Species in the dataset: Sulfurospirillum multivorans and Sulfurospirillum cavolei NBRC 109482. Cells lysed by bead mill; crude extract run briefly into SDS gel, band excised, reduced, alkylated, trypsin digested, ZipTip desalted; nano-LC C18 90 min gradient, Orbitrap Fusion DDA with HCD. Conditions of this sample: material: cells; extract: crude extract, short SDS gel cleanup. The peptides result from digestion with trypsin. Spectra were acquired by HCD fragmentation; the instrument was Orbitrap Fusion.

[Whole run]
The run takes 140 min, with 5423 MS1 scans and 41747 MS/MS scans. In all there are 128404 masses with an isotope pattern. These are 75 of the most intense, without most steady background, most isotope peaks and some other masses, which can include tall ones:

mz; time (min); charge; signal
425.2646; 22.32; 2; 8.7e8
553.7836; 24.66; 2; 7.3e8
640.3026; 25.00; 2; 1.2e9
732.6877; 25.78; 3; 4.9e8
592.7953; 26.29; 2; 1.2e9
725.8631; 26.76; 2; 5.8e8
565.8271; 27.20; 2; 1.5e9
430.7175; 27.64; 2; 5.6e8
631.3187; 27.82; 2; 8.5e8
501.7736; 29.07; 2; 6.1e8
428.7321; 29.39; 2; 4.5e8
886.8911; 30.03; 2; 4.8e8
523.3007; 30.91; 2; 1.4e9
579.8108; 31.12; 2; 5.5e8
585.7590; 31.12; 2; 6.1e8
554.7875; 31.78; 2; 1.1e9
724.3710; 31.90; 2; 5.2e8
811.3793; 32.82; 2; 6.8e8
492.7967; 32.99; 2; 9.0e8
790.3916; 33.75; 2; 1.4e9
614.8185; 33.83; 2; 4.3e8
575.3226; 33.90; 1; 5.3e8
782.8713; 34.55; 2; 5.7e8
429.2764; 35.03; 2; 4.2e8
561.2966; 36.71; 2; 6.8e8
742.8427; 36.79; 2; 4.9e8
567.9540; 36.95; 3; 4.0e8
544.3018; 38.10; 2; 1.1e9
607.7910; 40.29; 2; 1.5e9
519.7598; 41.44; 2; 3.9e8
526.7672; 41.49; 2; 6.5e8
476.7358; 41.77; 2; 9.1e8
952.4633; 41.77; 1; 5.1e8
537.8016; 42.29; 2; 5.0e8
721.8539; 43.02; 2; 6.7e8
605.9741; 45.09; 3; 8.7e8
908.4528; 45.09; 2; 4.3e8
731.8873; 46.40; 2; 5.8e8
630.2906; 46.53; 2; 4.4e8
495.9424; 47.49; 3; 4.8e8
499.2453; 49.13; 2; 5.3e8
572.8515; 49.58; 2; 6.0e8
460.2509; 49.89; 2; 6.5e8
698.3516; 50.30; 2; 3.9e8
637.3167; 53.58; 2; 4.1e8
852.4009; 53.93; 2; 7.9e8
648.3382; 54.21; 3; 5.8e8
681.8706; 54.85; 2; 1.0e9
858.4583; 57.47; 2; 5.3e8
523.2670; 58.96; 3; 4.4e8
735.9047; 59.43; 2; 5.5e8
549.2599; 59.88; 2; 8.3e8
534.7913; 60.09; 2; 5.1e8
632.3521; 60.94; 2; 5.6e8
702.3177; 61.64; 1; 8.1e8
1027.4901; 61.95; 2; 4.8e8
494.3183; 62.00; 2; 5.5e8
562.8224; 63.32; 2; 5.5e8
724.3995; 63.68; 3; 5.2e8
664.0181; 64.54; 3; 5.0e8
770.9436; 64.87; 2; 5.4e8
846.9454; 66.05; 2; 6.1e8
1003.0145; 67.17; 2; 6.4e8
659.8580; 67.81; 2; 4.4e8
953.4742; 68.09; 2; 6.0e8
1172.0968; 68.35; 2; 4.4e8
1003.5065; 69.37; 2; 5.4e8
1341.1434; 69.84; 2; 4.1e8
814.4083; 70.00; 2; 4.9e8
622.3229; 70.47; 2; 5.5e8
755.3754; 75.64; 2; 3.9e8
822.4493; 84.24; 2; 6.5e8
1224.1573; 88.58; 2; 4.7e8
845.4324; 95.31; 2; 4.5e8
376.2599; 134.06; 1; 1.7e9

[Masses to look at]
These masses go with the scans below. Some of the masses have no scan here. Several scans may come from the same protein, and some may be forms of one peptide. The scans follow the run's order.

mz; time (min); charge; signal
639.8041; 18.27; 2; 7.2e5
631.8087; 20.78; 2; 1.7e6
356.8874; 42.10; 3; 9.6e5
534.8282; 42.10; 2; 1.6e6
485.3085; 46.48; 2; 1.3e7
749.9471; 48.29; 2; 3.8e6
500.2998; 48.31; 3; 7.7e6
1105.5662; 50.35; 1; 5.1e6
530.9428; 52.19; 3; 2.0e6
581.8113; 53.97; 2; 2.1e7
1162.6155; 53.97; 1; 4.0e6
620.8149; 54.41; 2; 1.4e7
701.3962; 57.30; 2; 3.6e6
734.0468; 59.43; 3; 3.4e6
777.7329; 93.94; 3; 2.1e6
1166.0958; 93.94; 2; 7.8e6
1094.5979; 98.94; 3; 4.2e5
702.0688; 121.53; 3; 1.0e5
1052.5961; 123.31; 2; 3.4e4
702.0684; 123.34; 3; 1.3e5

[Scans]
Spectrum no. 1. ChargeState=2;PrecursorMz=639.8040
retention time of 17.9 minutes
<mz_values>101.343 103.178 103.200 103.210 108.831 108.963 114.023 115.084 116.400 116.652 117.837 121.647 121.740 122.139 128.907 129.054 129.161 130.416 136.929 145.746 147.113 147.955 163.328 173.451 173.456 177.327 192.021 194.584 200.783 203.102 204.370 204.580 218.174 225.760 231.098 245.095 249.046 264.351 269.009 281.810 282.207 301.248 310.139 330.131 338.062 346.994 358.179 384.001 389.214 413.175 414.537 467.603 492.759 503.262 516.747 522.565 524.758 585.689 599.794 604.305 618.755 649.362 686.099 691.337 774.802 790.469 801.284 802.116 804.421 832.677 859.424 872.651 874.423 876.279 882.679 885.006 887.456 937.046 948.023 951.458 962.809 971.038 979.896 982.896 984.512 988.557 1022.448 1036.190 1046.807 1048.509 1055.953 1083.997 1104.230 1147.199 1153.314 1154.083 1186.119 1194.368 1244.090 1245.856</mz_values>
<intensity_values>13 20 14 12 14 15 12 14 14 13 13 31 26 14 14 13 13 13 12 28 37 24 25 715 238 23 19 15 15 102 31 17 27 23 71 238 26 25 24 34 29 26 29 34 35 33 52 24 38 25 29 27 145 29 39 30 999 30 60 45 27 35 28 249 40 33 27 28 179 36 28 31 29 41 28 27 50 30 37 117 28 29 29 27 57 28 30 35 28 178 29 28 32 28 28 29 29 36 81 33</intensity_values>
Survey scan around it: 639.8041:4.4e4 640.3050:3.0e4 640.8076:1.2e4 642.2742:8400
Shortlist:
1. TEPM[+15.9949]ISSQNQK, 99%
Source protein: Glucose transferase (SMUL_2469, A0AA86ANV3)
Assigned peaks: y1 at 147.113 | y3 at 389.214 | y5 at 604.305 | y6 at 691.337 | y7 at 804.421 | y8 at 951.458 | y9 at 1048.509 | y9 2+ at 524.758 | b2 at 231.098 | y8-CH4SO at 887.456 | y9-CH4SO at 984.512 | y9-CH4SO 2+ at 492.759 | b3-H2O at 310.139 | a2 at 203.102 | internal-PM[+15.9949]I at 358.179

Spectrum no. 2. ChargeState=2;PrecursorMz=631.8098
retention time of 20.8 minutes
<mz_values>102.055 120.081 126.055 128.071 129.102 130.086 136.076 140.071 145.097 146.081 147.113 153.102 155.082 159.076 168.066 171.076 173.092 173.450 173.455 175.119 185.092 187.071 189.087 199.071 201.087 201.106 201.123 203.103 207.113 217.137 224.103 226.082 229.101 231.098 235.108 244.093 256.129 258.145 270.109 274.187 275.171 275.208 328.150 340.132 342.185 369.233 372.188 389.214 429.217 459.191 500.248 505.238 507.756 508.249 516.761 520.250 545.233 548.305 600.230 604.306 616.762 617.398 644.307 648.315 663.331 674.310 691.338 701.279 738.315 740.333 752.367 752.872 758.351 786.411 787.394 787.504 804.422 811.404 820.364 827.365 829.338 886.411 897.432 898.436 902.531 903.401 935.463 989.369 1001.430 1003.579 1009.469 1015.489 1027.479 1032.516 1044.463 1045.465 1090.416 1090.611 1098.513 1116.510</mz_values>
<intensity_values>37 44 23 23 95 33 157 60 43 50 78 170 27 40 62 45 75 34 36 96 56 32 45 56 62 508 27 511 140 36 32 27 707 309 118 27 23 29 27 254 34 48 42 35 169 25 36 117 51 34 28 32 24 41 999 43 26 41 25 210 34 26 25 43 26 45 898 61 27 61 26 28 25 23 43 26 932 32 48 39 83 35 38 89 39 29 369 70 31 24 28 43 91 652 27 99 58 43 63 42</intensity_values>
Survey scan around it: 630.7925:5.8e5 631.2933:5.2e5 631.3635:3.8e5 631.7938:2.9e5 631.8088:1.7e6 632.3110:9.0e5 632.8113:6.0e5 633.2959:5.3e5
Relative to scan 1, the neutral mass is about 15.99 Da lighter. The peaks in common include that scan's b2, y1, y3, y5, y6 and y7. Shifted by that mass, divided by the ion's charge: scan 1's y8 to 935.463, y9 to 1032.516, y9 2+ to 516.761.
Shortlist:
1. TEPMISSQNQK, 90%
Source protein: Glucose transferase (SMUL_2469, A0AA86ANV3)
Assigned peaks: y1 at 147.113 | y2 at 275.171 | y3 at 389.214 | y5 at 604.306 | y6 at 691.338 | y7 at 804.422 | y8 at 935.463 | y9 at 1032.516 | y9 2+ at 516.761 | b2 at 231.098 | b3 at 328.150 | b4 at 459.191 | b10 at 1116.510 | y1-H2O at 129.102 | y1-NH3 at 130.086 | y2-NH3 at 258.145 | y3-NH3 at 372.188 | y4-NH3 at 500.248 | y6-NH3 at 674.310 | y7-H2O at 786.411 | y7-NH3 at 787.394 | y9-NH3 at 1015.489 | y9-H2O 2+ at 507.756 | y9-NH3 2+ at 508.249 | a2 at 203.103 | internal-PM-CO at 201.106 | internal-IS at 201.123 | internal-PM at 229.101 | internal-PMI at 342.185 | internal-PMIS at 429.217 | internal-PMISSQ at 644.307 | E immonium at 102.055

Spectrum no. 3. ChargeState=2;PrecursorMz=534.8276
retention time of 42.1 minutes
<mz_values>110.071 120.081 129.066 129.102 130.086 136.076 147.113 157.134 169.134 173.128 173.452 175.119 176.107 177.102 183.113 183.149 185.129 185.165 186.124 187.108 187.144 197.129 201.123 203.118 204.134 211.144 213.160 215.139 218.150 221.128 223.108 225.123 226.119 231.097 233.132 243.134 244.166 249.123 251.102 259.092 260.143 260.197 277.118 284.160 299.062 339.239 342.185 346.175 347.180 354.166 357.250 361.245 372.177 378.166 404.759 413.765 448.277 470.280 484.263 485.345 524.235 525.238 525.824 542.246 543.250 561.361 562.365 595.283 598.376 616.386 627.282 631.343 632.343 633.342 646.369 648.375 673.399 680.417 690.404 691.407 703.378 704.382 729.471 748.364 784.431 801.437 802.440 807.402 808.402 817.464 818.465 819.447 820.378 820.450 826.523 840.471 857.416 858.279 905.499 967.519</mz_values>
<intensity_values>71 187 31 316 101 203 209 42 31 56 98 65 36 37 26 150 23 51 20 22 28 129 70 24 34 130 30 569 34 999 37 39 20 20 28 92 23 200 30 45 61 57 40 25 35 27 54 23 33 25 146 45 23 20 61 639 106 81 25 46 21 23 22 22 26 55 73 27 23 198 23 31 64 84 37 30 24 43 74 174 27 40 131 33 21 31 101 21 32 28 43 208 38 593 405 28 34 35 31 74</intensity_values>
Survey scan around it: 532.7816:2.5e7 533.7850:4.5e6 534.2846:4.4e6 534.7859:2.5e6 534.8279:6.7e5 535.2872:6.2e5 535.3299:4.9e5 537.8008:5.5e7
Shortlist:
1. EIPLMKPLK, 99%
Source protein: Periplasmic protein (SMUL_0507, A0AA86ALG2)
Assigned peaks: y1 at 147.113 | y2 at 260.197 | y3 at 357.250 | y4 at 485.345 | y5 at 616.386 | y6 at 729.471 | y7 at 826.523 | y7 2+ at 413.765 | b2 at 243.134 | y1-H2O at 129.102 | y1-NH3 at 130.086 | y3-H2O at 339.239 | b2-H2O at 225.123 | a2 at 215.139 | prec-H2O 2+ at 525.824 | internal-PLM at 342.185 | internal-PLMK at 470.280 | internal-PLMKPL at 680.417
Further peaks fit a co-eluting peptide: TFEEISTLK/2 at m/z 534.28, with b2 at 249.123 | y3 at 361.245 | b3 at 378.166 | y4 at 448.277 | y5 at 561.361 | y6 at 690.404 | y7 at 819.447

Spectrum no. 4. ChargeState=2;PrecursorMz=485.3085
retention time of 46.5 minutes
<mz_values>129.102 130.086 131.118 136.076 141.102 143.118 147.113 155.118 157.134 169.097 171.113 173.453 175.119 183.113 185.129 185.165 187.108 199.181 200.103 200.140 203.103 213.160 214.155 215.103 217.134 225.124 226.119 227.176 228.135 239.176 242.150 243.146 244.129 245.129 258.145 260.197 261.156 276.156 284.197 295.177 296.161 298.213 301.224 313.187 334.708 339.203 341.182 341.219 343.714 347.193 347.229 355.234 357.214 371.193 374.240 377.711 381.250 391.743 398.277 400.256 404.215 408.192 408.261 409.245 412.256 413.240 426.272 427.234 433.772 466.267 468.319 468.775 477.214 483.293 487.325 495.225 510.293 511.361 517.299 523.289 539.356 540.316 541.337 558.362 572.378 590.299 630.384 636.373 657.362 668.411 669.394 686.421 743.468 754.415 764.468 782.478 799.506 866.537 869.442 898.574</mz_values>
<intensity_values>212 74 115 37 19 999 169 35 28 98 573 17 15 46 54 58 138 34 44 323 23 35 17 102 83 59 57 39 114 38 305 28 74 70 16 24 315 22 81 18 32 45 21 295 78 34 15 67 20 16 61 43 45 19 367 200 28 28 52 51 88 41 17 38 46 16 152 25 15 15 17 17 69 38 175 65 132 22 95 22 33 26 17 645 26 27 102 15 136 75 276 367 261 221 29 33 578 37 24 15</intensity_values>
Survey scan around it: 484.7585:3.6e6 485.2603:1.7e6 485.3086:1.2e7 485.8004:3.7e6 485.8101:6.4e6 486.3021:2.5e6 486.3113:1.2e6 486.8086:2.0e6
Shortlist:
1. AVLQAILNK, 99%
Source protein: 3-deoxy-D-manno-octulosonate 8-phosphate phosphatase KdsC (kdsC, A0AA86AKC0)
Assigned peaks: y1 at 147.113 | y2 at 261.156 | y3 at 374.240 | y4 at 487.325 | y5 at 558.362 | y6 at 686.421 | y6 2+ at 343.714 | y7 at 799.506 | y7 2+ at 400.256 | y8 at 898.574 | b2 at 171.113 | b3 at 284.197 | b4 at 412.256 | b5 at 483.293 | y1-H2O at 129.102 | y1-NH3 at 130.086 | y2-H2O at 243.146 | y2-NH3 at 244.129 | y3-NH3 at 357.214 | y5-NH3 at 541.337 | y6-NH3 at 669.394 | y7-NH3 at 782.478 | y7-NH3 2+ at 391.743 | b5-NH3 at 466.267 | a2 at 143.118 | internal-AI-CO at 157.134 | internal-AI at 185.129 | internal-VL-CO at 185.165 | internal-IL-CO at 199.181 | internal-QA at 200.103 | internal-LN-CO at 200.140 | internal-VL at 213.160 | internal-LQ-CO at 214.155 | internal-IL at 227.176 | internal-LN at 228.135 | internal-LQ at 242.150 | internal-AIL at 298.213 | internal-LQA at 313.187 | internal-VLQ at 341.219 | internal-LQAI at 426.272
Further peaks fit a co-eluting peptide: VDPFYSIK/2 at m/z 484.76, with b2 at 215.103 | y2 at 260.197 | y3 at 347.229 | y4 at 510.293 | y5 at 657.362 | y6 at 754.415 | y7 at 869.442

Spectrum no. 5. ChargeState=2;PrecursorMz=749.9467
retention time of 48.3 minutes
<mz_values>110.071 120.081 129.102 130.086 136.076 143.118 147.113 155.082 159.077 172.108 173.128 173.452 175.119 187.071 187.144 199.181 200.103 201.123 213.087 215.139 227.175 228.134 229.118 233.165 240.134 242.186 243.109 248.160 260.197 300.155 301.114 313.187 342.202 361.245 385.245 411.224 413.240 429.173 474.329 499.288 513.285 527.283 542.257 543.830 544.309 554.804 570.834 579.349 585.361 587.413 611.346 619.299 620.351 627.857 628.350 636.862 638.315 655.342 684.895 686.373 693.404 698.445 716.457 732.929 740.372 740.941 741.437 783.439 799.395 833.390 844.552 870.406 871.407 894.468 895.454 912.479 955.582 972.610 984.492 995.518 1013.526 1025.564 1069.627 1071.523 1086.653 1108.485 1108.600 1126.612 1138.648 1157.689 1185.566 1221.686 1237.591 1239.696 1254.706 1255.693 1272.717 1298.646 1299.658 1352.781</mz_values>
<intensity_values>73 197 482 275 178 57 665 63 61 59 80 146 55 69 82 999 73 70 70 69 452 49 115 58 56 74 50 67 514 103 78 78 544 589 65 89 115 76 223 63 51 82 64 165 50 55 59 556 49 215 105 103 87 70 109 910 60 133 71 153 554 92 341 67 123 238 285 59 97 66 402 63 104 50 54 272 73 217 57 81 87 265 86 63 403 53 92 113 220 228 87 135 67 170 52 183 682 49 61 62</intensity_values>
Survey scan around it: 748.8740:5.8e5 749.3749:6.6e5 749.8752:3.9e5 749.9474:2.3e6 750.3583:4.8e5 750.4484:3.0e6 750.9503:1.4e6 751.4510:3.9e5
Shortlist:
1. LLDANQKELLTLK, 99%
Source protein: Membrane-bound component of nickel/cobalt ECF transporter, NikN-like (SMUL_1633, A0AA86ALI9)
Assigned peaks: y1 at 147.113 | y2 at 260.197 | y3 at 361.245 | y4 at 474.329 | y5 at 587.413 | y6 at 716.457 | y7 at 844.552 | y8 at 972.610 | y9 at 1086.653 | y9 2+ at 543.830 | y10 at 1157.689 | y10 2+ at 579.349 | y11 at 1272.717 | y11 2+ at 636.862 | y12 2+ at 693.404 | b2 at 227.175 | b3 at 342.202 | b4 at 413.240 | b5 at 527.283 | b6 at 655.342 | b7 at 783.439 | b8 at 912.479 | b9 at 1025.564 | b9 2+ at 513.285 | b10 at 1138.648 | b11 at 1239.696 | b11 2+ at 620.351 | b12 at 1352.781 | y1-H2O at 129.102 | y1-NH3 at 130.086 | y2-H2O at 242.186 | y6-H2O at 698.445 | y8-NH3 at 955.582 | y9-NH3 at 1069.627 | y10-NH3 2+ at 570.834 | y11-H2O at 1254.706 | y11-NH3 at 1255.693 | y11-H2O 2+ at 627.857 | y11-NH3 2+ at 628.350 | y12-NH3 2+ at 684.895 | b6-NH3 at 638.315 | b8-H2O at 894.468 | b8-NH3 at 895.454 | b11-H2O at 1221.686 | b11-H2O 2+ at 611.346 | a2 at 199.181 | a4 at 385.245 | a5 at 499.288 | prec-H2O 2+ at 740.941 | prec-NH3 2+ at 741.437 | internal-DA-CO at 159.077 | internal-DA at 187.071 | internal-LT-CO at 187.144 | internal-LD-CO at 201.123 | internal-LT at 215.139 | internal-LD at 229.118 | internal-NQ at 243.109 | internal-LDA at 300.155 | internal-DAN at 301.114 | internal-DANQ at 429.173

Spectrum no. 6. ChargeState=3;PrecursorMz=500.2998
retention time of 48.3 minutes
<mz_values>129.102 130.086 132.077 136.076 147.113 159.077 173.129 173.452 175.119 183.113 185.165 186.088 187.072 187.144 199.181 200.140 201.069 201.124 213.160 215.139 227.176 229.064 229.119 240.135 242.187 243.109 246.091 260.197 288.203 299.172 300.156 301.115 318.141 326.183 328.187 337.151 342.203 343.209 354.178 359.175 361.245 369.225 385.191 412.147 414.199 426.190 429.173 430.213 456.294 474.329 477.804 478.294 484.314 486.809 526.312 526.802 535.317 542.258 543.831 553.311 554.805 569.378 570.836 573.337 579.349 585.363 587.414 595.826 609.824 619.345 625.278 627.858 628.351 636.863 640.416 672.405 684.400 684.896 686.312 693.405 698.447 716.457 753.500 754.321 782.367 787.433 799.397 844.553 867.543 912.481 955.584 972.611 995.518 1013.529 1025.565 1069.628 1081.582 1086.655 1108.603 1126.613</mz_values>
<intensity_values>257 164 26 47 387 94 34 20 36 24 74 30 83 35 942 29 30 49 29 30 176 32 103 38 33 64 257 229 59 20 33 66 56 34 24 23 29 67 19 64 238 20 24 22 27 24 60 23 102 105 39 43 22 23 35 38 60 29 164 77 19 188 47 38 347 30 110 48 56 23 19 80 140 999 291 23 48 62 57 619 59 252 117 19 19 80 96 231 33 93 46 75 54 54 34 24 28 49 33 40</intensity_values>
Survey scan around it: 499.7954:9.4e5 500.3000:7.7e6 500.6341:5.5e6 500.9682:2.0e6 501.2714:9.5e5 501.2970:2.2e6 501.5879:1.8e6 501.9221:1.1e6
Same neutral mass as scan 5, in a different charge state and at about the same time. The peaks in common include scan 5's y6, y7, y8, y9, y9 2+, y10 2+, y11 2+ and y12 2+.
Shortlist:
1. LLDANQKELLTLK, 99%
Source protein: Membrane-bound component of nickel/cobalt ECF transporter, NikN-like (SMUL_1633, A0AA86ALI9)
Assigned peaks: y1 at 147.113 | y2 at 260.197 | y3 at 361.245 | y4 at 474.329 | y5 at 587.414 | y6 at 716.457 | y7 at 844.553 | y8 at 972.611 | y8 2+ at 486.809 | y9 at 1086.655 | y9 2+ at 543.831 | y10 2+ at 579.349 | y11 2+ at 636.863 | y12 2+ at 693.405 | b2 at 227.176 | b3 at 342.203 | b8 at 912.481 | b9 at 1025.565 | y1-H2O at 129.102 | y1-NH3 at 130.086 | y2-H2O at 242.187 | y6-H2O at 698.447 | y8-NH3 at 955.584 | y8-H2O 2+ at 477.804 | y8-NH3 2+ at 478.294 | y9-NH3 at 1069.628 | y9-NH3 2+ at 535.317 | y10-NH3 2+ at 570.836 | y11-H2O 2+ at 627.858 | y11-NH3 2+ at 628.351 | y12-H2O 2+ at 684.400 | y12-NH3 2+ at 684.896 | a2 at 199.181 | internal-DA-CO at 159.077 | internal-AN at 186.088 | internal-DA at 187.072 | internal-LT-CO at 187.144 | internal-LD-CO at 201.124 | internal-LT at 215.139 | internal-LD at 229.119 | internal-NQ at 243.109 | internal-LDA at 300.156 | internal-DAN at 301.115 | internal-LDAN at 414.199 | internal-DANQ at 429.173 | internal-KELL at 484.314

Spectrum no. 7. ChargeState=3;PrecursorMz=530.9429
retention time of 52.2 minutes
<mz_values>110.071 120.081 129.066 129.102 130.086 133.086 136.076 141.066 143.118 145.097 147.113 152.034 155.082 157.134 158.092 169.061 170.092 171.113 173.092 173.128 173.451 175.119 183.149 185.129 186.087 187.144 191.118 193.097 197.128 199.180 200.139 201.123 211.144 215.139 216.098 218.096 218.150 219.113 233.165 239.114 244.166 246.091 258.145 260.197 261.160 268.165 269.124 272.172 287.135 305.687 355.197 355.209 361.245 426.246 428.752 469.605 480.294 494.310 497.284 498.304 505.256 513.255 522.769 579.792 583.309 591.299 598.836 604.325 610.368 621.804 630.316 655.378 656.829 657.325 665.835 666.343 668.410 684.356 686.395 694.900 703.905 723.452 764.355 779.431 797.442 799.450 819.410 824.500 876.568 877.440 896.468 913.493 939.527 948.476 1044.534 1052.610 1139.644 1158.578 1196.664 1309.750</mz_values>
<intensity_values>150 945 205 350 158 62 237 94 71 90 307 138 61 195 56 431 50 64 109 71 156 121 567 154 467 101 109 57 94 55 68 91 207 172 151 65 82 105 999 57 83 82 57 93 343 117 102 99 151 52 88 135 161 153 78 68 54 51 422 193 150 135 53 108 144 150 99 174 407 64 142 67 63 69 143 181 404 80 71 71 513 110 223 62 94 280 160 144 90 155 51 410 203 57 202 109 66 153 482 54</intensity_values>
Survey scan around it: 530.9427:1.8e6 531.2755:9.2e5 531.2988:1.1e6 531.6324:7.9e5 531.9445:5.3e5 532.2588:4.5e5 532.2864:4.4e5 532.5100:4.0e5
Shortlist:
1. LFATNMNMGLHTIK, 99%
Source protein: Periplasmic protein (SMUL_0507, A0AA86ALG2)
Assigned peaks: y1 at 147.113 | y2 at 260.197 | y3 at 361.245 | y4 at 498.304 | y6 at 668.410 | y7 at 799.450 | y8 at 913.493 | y9 at 1044.534 | y9 2+ at 522.769 | y10 at 1158.578 | y10 2+ at 579.792 | y11 2+ at 630.316 | y12 2+ at 665.835 | b2 at 261.160 | y1-H2O at 129.102 | y1-NH3 at 130.086 | y4-H2O at 480.294 | y8-NH3 at 896.468 | y11-NH3 2+ at 621.804 | y12-H2O 2+ at 656.829 | y12-NH3 2+ at 657.325 | a2 at 233.165 | internal-ATN-H2O at 269.124 | internal-ATN at 287.135 | H immonium at 110.071 | F immonium at 120.081 | y12 2+ isotope at 666.343

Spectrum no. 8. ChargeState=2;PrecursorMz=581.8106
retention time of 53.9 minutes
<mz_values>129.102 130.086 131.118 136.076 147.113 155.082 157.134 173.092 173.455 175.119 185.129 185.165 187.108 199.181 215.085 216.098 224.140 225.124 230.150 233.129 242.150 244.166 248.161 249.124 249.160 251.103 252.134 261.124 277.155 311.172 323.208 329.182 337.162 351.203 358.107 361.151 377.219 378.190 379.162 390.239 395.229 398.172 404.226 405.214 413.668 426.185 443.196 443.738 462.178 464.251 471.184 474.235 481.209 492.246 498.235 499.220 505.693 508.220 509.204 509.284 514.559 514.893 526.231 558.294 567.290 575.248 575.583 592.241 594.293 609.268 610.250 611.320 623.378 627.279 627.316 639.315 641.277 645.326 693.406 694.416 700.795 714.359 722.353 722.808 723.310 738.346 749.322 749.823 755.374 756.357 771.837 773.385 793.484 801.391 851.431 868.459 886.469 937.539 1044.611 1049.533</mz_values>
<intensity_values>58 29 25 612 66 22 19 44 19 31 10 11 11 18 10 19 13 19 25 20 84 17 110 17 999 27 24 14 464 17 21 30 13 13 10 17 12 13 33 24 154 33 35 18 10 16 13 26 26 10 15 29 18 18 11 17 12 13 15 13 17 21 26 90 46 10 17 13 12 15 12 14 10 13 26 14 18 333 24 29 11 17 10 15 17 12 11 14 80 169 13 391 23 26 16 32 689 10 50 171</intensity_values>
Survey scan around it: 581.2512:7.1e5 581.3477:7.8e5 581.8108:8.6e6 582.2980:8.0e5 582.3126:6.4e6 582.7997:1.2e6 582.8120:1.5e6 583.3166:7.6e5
Shortlist:
1. LYIQSYFTK, 99%
Source protein: Membrane-bound component of nickel/cobalt ECF transporter, NikN-like (SMUL_1633, A0AA86ALI9)
Assigned peaks: y1 at 147.113 | y2 at 248.161 | y3 at 395.229 | y4 at 558.294 | y5 at 645.326 | y6 at 773.385 | y7 at 886.469 | y7 2+ at 443.738 | y8 at 1049.533 | b2 at 277.155 | b3 at 390.239 | y1-H2O at 129.102 | y1-NH3 at 130.086 | y2-H2O at 230.150 | y3-H2O at 377.219 | y5-H2O at 627.316 | y6-H2O at 755.374 | y6-NH3 at 756.357 | y6-H2O 2+ at 378.190 | y7-H2O at 868.459 | a2 at 249.160 | internal-QS at 216.098 | internal-IQ at 242.150 | internal-FT at 249.124 | internal-SY at 251.103 | internal-IQS-H2O at 311.172 | internal-IQS at 329.182 | internal-QSY-H2O at 361.151 | internal-QSY at 379.162 | internal-SYF at 398.172 | internal-YIQ at 405.214 | internal-YIQS at 492.246 | internal-SYFT at 499.220 | internal-QSYF at 526.231 | Y immonium at 136.076

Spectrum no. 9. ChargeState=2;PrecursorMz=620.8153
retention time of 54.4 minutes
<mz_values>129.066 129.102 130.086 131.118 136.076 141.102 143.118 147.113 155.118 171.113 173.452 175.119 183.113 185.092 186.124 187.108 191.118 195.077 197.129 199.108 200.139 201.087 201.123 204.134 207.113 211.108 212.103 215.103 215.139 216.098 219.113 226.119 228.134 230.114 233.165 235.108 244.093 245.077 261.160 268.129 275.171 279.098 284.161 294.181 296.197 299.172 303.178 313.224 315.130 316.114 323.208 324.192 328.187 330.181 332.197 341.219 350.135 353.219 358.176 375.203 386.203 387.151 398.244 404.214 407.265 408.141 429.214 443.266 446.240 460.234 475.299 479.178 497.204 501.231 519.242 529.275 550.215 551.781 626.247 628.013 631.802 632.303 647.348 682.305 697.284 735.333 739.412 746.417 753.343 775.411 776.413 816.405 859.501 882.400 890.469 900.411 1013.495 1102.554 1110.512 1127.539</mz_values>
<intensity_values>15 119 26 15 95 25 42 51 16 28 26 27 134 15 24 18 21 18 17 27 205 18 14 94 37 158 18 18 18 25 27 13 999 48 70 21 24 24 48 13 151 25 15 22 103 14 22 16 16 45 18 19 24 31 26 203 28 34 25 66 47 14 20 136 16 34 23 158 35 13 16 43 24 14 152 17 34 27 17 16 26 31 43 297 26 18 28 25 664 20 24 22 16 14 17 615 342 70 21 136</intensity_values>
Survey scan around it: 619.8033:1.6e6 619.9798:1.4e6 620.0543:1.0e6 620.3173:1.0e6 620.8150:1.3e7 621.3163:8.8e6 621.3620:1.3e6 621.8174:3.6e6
Shortlist:
1. INLFAYDEAGK, 99%
Source protein: Membrane-bound component of nickel/cobalt ECF transporter, NikN-like (SMUL_1633, A0AA86ALI9)
Assigned peaks: y1 at 147.113 | y2 at 204.134 | y3 at 275.171 | y4 at 404.214 | y5 at 519.242 | y6 at 682.305 | y7 at 753.343 | y8 at 900.411 | y9 at 1013.495 | y10 at 1127.539 | b2 at 228.134 | b3 at 341.219 | y1-H2O at 129.102 | y1-NH3 at 130.086 | y2-H2O at 186.124 | y2-NH3 at 187.108 | y4-H2O at 386.203 | y5-H2O at 501.231 | y7-H2O at 735.333 | y8-H2O at 882.400 | y10-NH3 at 1110.512 | b2-NH3 at 211.108 | b3-H2O at 323.208 | b3-NH3 at 324.192 | a2 at 200.139 | a3 at 313.224 | internal-AG at 129.066 | internal-FA-CO at 191.118 | internal-EA at 201.087 | internal-AY-CO at 207.113 | internal-FA at 219.113 | internal-LF-CO at 233.165 | internal-AY at 235.108 | internal-DE at 245.077 | internal-LF at 261.160 | internal-YD at 279.098 | internal-DEA at 316.114 | internal-LFA at 332.197 | internal-AYD at 350.135 | internal-NLF at 375.203 | internal-YDE at 408.141 | internal-NLFA at 446.240 | internal-AYDE at 479.178 | internal-FAYD at 497.204 | Y immonium at 136.076

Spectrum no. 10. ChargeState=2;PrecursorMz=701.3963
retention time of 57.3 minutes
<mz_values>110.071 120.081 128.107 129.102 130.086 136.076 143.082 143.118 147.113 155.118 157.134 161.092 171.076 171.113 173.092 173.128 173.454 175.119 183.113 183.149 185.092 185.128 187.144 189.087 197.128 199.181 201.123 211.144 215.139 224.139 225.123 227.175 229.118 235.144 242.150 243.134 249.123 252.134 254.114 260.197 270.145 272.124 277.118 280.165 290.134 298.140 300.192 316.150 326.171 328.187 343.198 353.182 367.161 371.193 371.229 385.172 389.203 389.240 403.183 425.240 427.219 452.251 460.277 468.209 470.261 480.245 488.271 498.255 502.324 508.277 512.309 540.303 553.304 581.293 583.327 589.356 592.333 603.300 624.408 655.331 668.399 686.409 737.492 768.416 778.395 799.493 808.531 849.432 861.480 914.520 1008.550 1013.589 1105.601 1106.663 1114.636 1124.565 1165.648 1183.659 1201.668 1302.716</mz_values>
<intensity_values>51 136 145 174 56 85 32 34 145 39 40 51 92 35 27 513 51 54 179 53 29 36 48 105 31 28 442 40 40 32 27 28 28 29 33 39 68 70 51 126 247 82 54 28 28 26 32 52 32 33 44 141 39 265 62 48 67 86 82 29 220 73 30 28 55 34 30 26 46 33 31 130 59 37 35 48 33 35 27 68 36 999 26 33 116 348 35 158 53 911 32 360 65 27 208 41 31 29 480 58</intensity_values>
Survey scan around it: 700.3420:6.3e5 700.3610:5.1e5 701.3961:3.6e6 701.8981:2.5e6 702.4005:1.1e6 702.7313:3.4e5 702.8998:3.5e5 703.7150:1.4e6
Shortlist:
1. VTSTVDLPSLEIK, 99%
Source protein: Periplasmic protein (SMUL_0507, A0AA86ALG2)
Assigned peaks: y1 at 147.113 | y2 at 260.197 | y3 at 389.240 | y4 at 502.324 | y5 at 589.356 | y6 at 686.409 | y7 at 799.493 | y8 at 914.520 | y9 at 1013.589 | y10 at 1114.636 | y11 at 1201.668 | y12 at 1302.716 | b2 at 201.123 | b4 at 389.203 | b5 at 488.271 | b6 at 603.300 | y1-H2O at 129.102 | y1-NH3 at 130.086 | y3-H2O at 371.229 | y6-H2O at 668.399 | y11-H2O at 1183.659 | y11-H2O 2+ at 592.333 | b2-H2O at 183.113 | b3-H2O at 270.145 | b4-H2O at 371.193 | b5-H2O at 470.261 | a2 at 173.128 | a5 at 460.277 | internal-TS-CO at 161.092 | internal-TS-H2O at 171.076 | internal-LP-CO at 183.149 | internal-PS at 185.092 | internal-TS at 189.087 | internal-LP at 211.144 | internal-LE-CO at 215.139 | internal-LE-H2O at 225.123 | internal-DL at 229.118 | internal-LE at 243.134 | internal-TST-H2O at 272.124 | internal-TST at 290.134 | internal-TVD-H2O at 298.140 | internal-TVD at 316.150 | internal-DLP at 326.171 | internal-VDL at 328.187 | internal-STVD at 403.183 | internal-VDLP at 425.240 | internal-PSLE at 427.219 | internal-PSLEI at 540.303

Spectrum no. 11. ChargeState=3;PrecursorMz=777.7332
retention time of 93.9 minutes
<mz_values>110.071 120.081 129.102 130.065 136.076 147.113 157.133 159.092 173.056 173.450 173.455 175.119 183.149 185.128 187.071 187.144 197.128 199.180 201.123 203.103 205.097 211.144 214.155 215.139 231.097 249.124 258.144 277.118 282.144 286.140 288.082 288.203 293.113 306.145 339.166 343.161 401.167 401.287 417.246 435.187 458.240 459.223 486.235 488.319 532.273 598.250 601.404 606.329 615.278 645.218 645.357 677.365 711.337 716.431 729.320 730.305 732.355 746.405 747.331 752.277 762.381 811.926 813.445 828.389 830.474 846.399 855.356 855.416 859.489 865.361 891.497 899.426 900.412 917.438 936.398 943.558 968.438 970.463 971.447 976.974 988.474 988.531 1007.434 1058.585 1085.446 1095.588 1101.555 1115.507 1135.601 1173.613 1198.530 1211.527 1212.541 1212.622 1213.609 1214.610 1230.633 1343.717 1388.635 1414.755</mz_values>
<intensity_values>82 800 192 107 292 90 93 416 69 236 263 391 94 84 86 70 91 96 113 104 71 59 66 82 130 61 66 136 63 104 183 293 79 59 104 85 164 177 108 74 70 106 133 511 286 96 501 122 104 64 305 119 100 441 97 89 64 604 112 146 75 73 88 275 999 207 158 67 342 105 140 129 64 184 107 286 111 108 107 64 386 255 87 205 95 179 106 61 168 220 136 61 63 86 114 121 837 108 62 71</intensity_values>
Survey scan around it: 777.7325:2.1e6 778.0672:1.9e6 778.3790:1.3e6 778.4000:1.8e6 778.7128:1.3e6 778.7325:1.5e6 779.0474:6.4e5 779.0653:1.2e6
Shortlist:
1. EGLGFENVAAIGDDLNDLSLLR, 99%
Source protein: 3-deoxy-D-manno-octulosonate 8-phosphate phosphatase KdsC (kdsC, A0AA86AKC0)
Assigned peaks: y1 at 175.119 | y2 at 288.203 | y3 at 401.287 | y4 at 488.319 | y5 at 601.404 | y6 at 716.431 | y7 at 830.474 | y8 at 943.558 | y9 at 1058.585 | y10 at 1173.613 | y11 at 1230.633 | y12 at 1343.717 | y13 at 1414.755 | b2 at 187.071 | b7 at 747.331 | b8 at 846.399 | b9 at 917.438 | b10 at 988.474 | b11 at 1101.555 | b14 at 1388.635 | y7-NH3 at 813.445 | y11-H2O at 1212.622 | y11-NH3 at 1213.609 | b3-H2O at 282.144 | b4-H2O at 339.166 | b5-H2O at 486.235 | b6-H2O at 615.278 | b7-H2O at 729.320 | b7-NH3 at 730.305 | b8-H2O at 828.389 | b9-H2O at 899.426 | b9-NH3 at 900.412 | b10-H2O at 970.463 | b10-NH3 at 971.447 | internal-AI-CO at 157.133 | internal-GD at 173.056 | internal-AI at 185.128 | internal-LS at 201.123 | internal-GF at 205.097 | internal-FE-CO at 249.124 | internal-FE at 277.118 | internal-IGD at 286.140 | internal-GDD at 288.082 | internal-ENV at 343.161 | internal-IGDD at 401.167 | F immonium at 120.081 | y11-NH3 isotope at 1214.610
Further peaks fit a co-eluting peptide: TEPIGPMDEDLFELTLDEIR/3 at m/z 778.38, with b2 at 231.097 | y3 at 417.246 | y4 at 532.273 | y5 at 645.357 | y6 at 746.405 | y7 at 859.489 | y8 at 988.531 | b10 at 1085.446 | y9 at 1135.601 | b11 at 1198.530

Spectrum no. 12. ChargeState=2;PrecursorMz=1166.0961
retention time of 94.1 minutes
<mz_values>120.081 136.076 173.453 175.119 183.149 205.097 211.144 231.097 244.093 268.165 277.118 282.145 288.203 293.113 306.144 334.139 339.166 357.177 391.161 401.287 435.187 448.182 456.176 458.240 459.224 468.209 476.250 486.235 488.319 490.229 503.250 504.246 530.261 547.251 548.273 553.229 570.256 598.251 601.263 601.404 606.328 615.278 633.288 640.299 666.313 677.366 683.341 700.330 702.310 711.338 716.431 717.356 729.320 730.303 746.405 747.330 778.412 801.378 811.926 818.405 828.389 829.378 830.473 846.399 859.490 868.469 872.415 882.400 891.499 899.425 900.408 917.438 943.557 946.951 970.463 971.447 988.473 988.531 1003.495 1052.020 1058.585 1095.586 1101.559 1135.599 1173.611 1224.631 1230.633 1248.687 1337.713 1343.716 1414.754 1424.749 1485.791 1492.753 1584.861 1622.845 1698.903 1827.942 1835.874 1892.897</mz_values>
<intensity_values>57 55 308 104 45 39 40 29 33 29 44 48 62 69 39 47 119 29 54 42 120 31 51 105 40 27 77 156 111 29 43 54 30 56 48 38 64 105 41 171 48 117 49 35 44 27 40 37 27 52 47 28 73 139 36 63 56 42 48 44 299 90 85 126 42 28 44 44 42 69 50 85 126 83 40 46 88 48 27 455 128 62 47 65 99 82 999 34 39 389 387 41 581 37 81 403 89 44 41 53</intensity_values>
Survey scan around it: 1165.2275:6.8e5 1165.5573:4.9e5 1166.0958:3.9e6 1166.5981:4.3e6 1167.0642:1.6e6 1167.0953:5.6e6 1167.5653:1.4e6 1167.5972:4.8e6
The same neutral mass as scan 11, at another charge and at about the same time. The peaks in common include that scan's y6, y7, y8, y9, y10, y11, y12 and y13.
Shortlist:
1. EGLGFENVAAIGDDLNDLSLLR, 99%
Source protein: 3-deoxy-D-manno-octulosonate 8-phosphate phosphatase KdsC (kdsC, A0AA86AKC0)
Assigned peaks: y1 at 175.119 | y2 at 288.203 | y3 at 401.287 | y4 at 488.319 | y5 at 601.404 | y6 at 716.431 | y7 at 830.473 | y8 at 943.557 | y9 at 1058.585 | y10 at 1173.611 | y11 at 1230.633 | y12 at 1343.716 | y13 at 1414.754 | y14 at 1485.791 | y15 at 1584.861 | y16 at 1698.903 | y17 at 1827.942 | b4 at 357.177 | b5 at 504.246 | b6 at 633.288 | b7 at 747.330 | b8 at 846.399 | b9 at 917.438 | b10 at 988.473 | b11 at 1101.559 | b3-H2O at 282.145 | b4-H2O at 339.166 | b5-H2O at 486.235 | b6-H2O at 615.278 | b7-H2O at 729.320 | b7-NH3 at 730.303 | b8-H2O at 828.389 | b8-NH3 at 829.378 | b9-H2O at 899.425 | b9-NH3 at 900.408 | b10-H2O at 970.463 | b10-NH3 at 971.447 | a5 at 476.250 | a8 at 818.405 | internal-GF at 205.097 | internal-EN at 244.093 | internal-FE at 277.118 | internal-GFE at 334.139 | internal-FEN at 391.161 | internal-GFEN at 448.182 | internal-FENV at 490.229 | F immonium at 120.081
Further peaks fit a co-eluting peptide: TEPIGPMDEDLFELTLDEIR/2 at m/z 1167.07, with b2 at 231.097 | y6 at 746.405 | y7 at 859.490 | y8 at 988.531 | y9 at 1135.599 | y10 at 1248.687 | y12 at 1492.753 | y15 at 1835.874 | y16 at 1892.897

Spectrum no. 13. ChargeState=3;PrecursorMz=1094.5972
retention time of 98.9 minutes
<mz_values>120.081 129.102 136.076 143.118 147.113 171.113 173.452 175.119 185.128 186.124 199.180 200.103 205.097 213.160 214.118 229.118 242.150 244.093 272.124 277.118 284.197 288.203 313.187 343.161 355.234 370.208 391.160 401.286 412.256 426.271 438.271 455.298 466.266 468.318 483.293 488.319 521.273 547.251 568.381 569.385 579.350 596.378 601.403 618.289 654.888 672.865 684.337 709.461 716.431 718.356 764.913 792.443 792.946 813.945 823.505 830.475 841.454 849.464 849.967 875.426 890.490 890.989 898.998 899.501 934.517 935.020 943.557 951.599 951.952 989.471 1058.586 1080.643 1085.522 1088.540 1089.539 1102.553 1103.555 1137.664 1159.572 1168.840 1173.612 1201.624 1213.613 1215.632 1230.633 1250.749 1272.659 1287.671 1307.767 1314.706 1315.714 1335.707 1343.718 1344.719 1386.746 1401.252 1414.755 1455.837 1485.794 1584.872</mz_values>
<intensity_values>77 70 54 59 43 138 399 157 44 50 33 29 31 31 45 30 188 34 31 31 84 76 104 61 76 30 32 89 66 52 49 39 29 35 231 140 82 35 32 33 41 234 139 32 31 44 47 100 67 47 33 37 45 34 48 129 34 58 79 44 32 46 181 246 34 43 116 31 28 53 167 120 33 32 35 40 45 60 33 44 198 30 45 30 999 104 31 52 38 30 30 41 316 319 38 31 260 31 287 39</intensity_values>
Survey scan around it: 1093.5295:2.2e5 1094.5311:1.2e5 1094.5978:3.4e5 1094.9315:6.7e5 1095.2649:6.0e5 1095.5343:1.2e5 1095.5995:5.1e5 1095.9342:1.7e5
Relative to scan 11, the neutral mass is about 950.59 Da heavier. Recurring here: scan 11's y6, y7, y8, y9, y10, y11, y12 and y13. Moved by the same mass: scan 11's b2 to 1137.664 (b11 here).
Shortlist:
1. AVLQAILNKEGLGFENVAAIGDDLNDLSLLR, 99%
Source protein: 3-deoxy-D-manno-octulosonate 8-phosphate phosphatase KdsC (kdsC, A0AA86AKC0)
Assigned peaks: y1 at 175.119 | y2 at 288.203 | y3 at 401.286 | y4 at 488.319 | y5 at 601.403 | y6 at 716.431 | y7 at 830.475 | y8 at 943.557 | y9 at 1058.586 | y10 at 1173.612 | y11 at 1230.633 | y12 at 1343.718 | y13 at 1414.755 | y14 at 1485.794 | y15 at 1584.872 | b2 at 171.113 | b3 at 284.197 | b4 at 412.256 | b5 at 483.293 | b6 at 596.378 | b7 at 709.461 | b8 at 823.505 | b9 at 951.599 | b10 at 1080.643 | b11 at 1137.664 | b12 at 1250.749 | b13 at 1307.767 | b15 2+ at 792.443 | b16 2+ at 849.464 | b17 2+ at 898.998 | b18 2+ at 934.517 | y11-NH3 at 1213.613 | b5-NH3 at 466.266 | b6-NH3 at 579.350 | b17-NH3 2+ at 890.490 | a2 at 143.118 | a5 at 455.298 | a6 at 568.381 | internal-AI at 185.128 | internal-NV-CO at 186.124 | internal-QA at 200.103 | internal-GF at 205.097 | internal-VL at 213.160 | internal-NV at 214.118 | internal-DL at 229.118 | internal-LQ at 242.150 | internal-EN at 244.093 | internal-FE at 277.118 | internal-LQA at 313.187 | internal-ENV at 343.161 | internal-VAAI at 355.234 | internal-FEN at 391.160 | internal-LQAI at 426.271 | F immonium at 120.081 | b15 2+ isotope at 792.946 | b16 2+ isotope at 849.967 | b17-NH3 2+ isotope at 890.989 | b17 2+ isotope at 899.501 | b18 2+ isotope at 935.020 | y12 isotope at 1344.719

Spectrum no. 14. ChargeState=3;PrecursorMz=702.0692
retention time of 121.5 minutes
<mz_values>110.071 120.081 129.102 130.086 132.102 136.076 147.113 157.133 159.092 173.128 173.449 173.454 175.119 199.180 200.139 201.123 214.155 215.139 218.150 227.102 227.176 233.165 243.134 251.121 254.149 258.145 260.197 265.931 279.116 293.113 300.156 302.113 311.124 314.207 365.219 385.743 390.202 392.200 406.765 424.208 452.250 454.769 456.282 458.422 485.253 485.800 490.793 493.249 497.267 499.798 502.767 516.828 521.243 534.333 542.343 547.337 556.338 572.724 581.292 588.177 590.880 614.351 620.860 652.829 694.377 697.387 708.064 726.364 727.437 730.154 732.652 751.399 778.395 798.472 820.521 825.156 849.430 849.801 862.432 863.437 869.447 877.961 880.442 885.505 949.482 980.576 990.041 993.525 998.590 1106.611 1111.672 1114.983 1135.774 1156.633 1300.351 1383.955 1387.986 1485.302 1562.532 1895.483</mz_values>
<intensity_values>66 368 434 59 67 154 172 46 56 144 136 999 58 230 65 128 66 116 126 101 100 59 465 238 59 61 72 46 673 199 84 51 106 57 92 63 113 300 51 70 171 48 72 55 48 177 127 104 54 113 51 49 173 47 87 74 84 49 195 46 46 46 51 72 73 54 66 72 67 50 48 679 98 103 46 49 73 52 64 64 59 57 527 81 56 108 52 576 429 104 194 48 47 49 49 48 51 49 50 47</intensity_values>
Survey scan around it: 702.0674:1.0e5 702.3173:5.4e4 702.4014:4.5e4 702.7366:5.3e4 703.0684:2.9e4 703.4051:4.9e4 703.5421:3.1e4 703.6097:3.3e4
Shortlist:
1. KLDKEIASLILEGIESFAK, 99%
Source protein: RelE-like protein (SMUL_0633, A0AA86ALV5)
Assigned peaks: y1 at 147.113 | y2 at 218.150 | y3 at 365.219 | y4 at 452.250 | y5 at 581.292 | y6 at 694.377 | y7 at 751.399 | y8 at 880.442 | y9 at 993.525 | y9 2+ at 497.267 | y10 at 1106.611 | b5 at 614.351 | b6 at 727.437 | b7 at 798.472 | b8 at 885.505 | b9 at 998.590 | b9 2+ at 499.798 | b10 at 1111.672 | b10 2+ at 556.338 | y1-H2O at 129.102 | y1-NH3 at 130.086 | y2-H2O at 200.139 | y2-NH3 at 201.123 | y8-H2O at 862.432 | b9-H2O at 980.576 | b9-H2O 2+ at 490.793 | b10-H2O 2+ at 547.337 | internal-LEG at 300.156 | internal-SLI at 314.207 | F immonium at 120.081 | y8-H2O isotope at 863.437

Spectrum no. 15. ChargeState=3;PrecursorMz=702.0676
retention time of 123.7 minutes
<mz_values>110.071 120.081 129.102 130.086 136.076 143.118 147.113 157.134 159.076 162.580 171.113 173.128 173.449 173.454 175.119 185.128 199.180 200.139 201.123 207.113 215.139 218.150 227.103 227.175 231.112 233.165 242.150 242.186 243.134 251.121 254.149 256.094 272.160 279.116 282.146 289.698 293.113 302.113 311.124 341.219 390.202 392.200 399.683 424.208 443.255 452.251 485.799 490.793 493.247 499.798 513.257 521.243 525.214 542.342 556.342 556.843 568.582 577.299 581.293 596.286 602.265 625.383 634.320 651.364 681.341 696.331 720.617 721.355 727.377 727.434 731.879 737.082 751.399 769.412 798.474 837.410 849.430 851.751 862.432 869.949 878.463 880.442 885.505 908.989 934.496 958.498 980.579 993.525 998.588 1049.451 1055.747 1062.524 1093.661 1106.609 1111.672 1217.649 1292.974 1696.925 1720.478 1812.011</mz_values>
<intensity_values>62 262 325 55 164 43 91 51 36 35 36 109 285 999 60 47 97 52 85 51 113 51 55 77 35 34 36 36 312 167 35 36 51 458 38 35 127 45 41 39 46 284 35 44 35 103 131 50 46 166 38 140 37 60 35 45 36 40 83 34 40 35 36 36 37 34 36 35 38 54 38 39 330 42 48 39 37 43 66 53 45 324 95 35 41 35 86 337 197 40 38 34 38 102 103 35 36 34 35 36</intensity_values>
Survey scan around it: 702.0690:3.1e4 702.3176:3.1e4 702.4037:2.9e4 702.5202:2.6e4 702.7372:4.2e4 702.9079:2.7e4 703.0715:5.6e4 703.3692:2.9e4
Same precursor as scan 14, but 2 min later. Shared peaks include that scan's y1, y2, y4, y5, y7, y8, y9 and y10.
Shortlist:
1. KLDKEIASLILEGIESFAK, 99%
Source protein: RelE-like protein (SMUL_0633, A0AA86ALV5)
Assigned peaks: y1 at 147.113 | y2 at 218.150 | y4 at 452.251 | y5 at 581.293 | y7 at 751.399 | y8 at 880.442 | y9 at 993.525 | y10 at 1106.609 | b2 at 242.186 | b6 at 727.434 | b7 at 798.474 | b8 at 885.505 | b8 2+ at 443.255 | b9 at 998.588 | b9 2+ at 499.798 | b10 at 1111.672 | b10 2+ at 556.342 | y1-H2O at 129.102 | y1-NH3 at 130.086 | y2-H2O at 200.139 | y2-NH3 at 201.123 | y5-H2O 2+ at 282.146 | y8-H2O at 862.432 | b9-H2O at 980.579 | b9-H2O 2+ at 490.793 | b10-H2O at 1093.661 | internal-IAS-H2O at 254.149 | internal-IAS at 272.160 | F immonium at 120.081 | b10 2+ isotope at 556.843

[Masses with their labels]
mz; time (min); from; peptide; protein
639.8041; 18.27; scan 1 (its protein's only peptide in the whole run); TEPM[+15.9949]ISSQNQK; Glucose transferase (A0AA86ANV3) (rests on one peptide)
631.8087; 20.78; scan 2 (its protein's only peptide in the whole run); TEPMISSQNQK; Glucose transferase (A0AA86ANV3) (rests on one peptide)
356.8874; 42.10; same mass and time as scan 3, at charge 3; EIPLMKPLK; Periplasmic protein (A0AA86ALG2)
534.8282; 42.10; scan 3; EIPLMKPLK; Periplasmic protein (A0AA86ALG2)
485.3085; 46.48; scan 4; AVLQAILNK; kdsC
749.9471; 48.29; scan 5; LLDANQKELLTLK; Membrane-bound component of nickel/cobalt ECF transporter, NikN-like (A0AA86ALI9)
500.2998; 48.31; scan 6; LLDANQKELLTLK; Membrane-bound component of nickel/cobalt ECF transporter, NikN-like (A0AA86ALI9)
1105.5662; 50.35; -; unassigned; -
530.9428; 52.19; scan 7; LFATNMNMGLHTIK; Periplasmic protein (A0AA86ALG2)
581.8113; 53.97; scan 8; LYIQSYFTK; Membrane-bound component of nickel/cobalt ECF transporter, NikN-like (A0AA86ALI9)
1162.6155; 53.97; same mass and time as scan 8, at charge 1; LYIQSYFTK; Membrane-bound component of nickel/cobalt ECF transporter, NikN-like (A0AA86ALI9)
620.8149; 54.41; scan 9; INLFAYDEAGK; Membrane-bound component of nickel/cobalt ECF transporter, NikN-like (A0AA86ALI9)
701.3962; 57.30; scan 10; VTSTVDLPSLEIK; Periplasmic protein (A0AA86ALG2)
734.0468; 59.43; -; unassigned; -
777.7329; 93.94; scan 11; EGLGFENVAAIGDDLNDLSLLR; kdsC
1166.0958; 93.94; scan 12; EGLGFENVAAIGDDLNDLSLLR; kdsC
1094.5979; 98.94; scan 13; AVLQAILNKEGLGFENVAAIGDDLNDLSLLR; kdsC
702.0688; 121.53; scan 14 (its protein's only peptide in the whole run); KLDKEIASLILEGIESFAK; RelE-like protein (A0AA86ALV5) (rests on one peptide)
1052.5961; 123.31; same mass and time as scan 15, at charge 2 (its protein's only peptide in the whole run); KLDKEIASLILEGIESFAK; RelE-like protein (A0AA86ALV5) (rests on one peptide)
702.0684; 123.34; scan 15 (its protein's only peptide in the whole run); KLDKEIASLILEGIESFAK; RelE-like protein (A0AA86ALV5) (rests on one peptide)

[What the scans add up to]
- Scans 3, 7 and 10: 3 peptides of Periplasmic protein (SMUL_0507, A0AA86ALG2). These scans cover residues 73-81 and 84-110 of its 158 residues.
- Scans 4, 11, 12 and 13: 3 peptides of 3-deoxy-D-manno-octulosonate 8-phosphate phosphatase KdsC (kdsC, A0AA86AKC0). These scans cover residues 81-111 of its 165 residues.
- Scans 5, 6, 8 and 9: 3 peptides of Membrane-bound component of nickel/cobalt ECF transporter, NikN-like (SMUL_1633, A0AA86ALI9). These scans cover residues 20-39 and 50-62 of its 140 residues.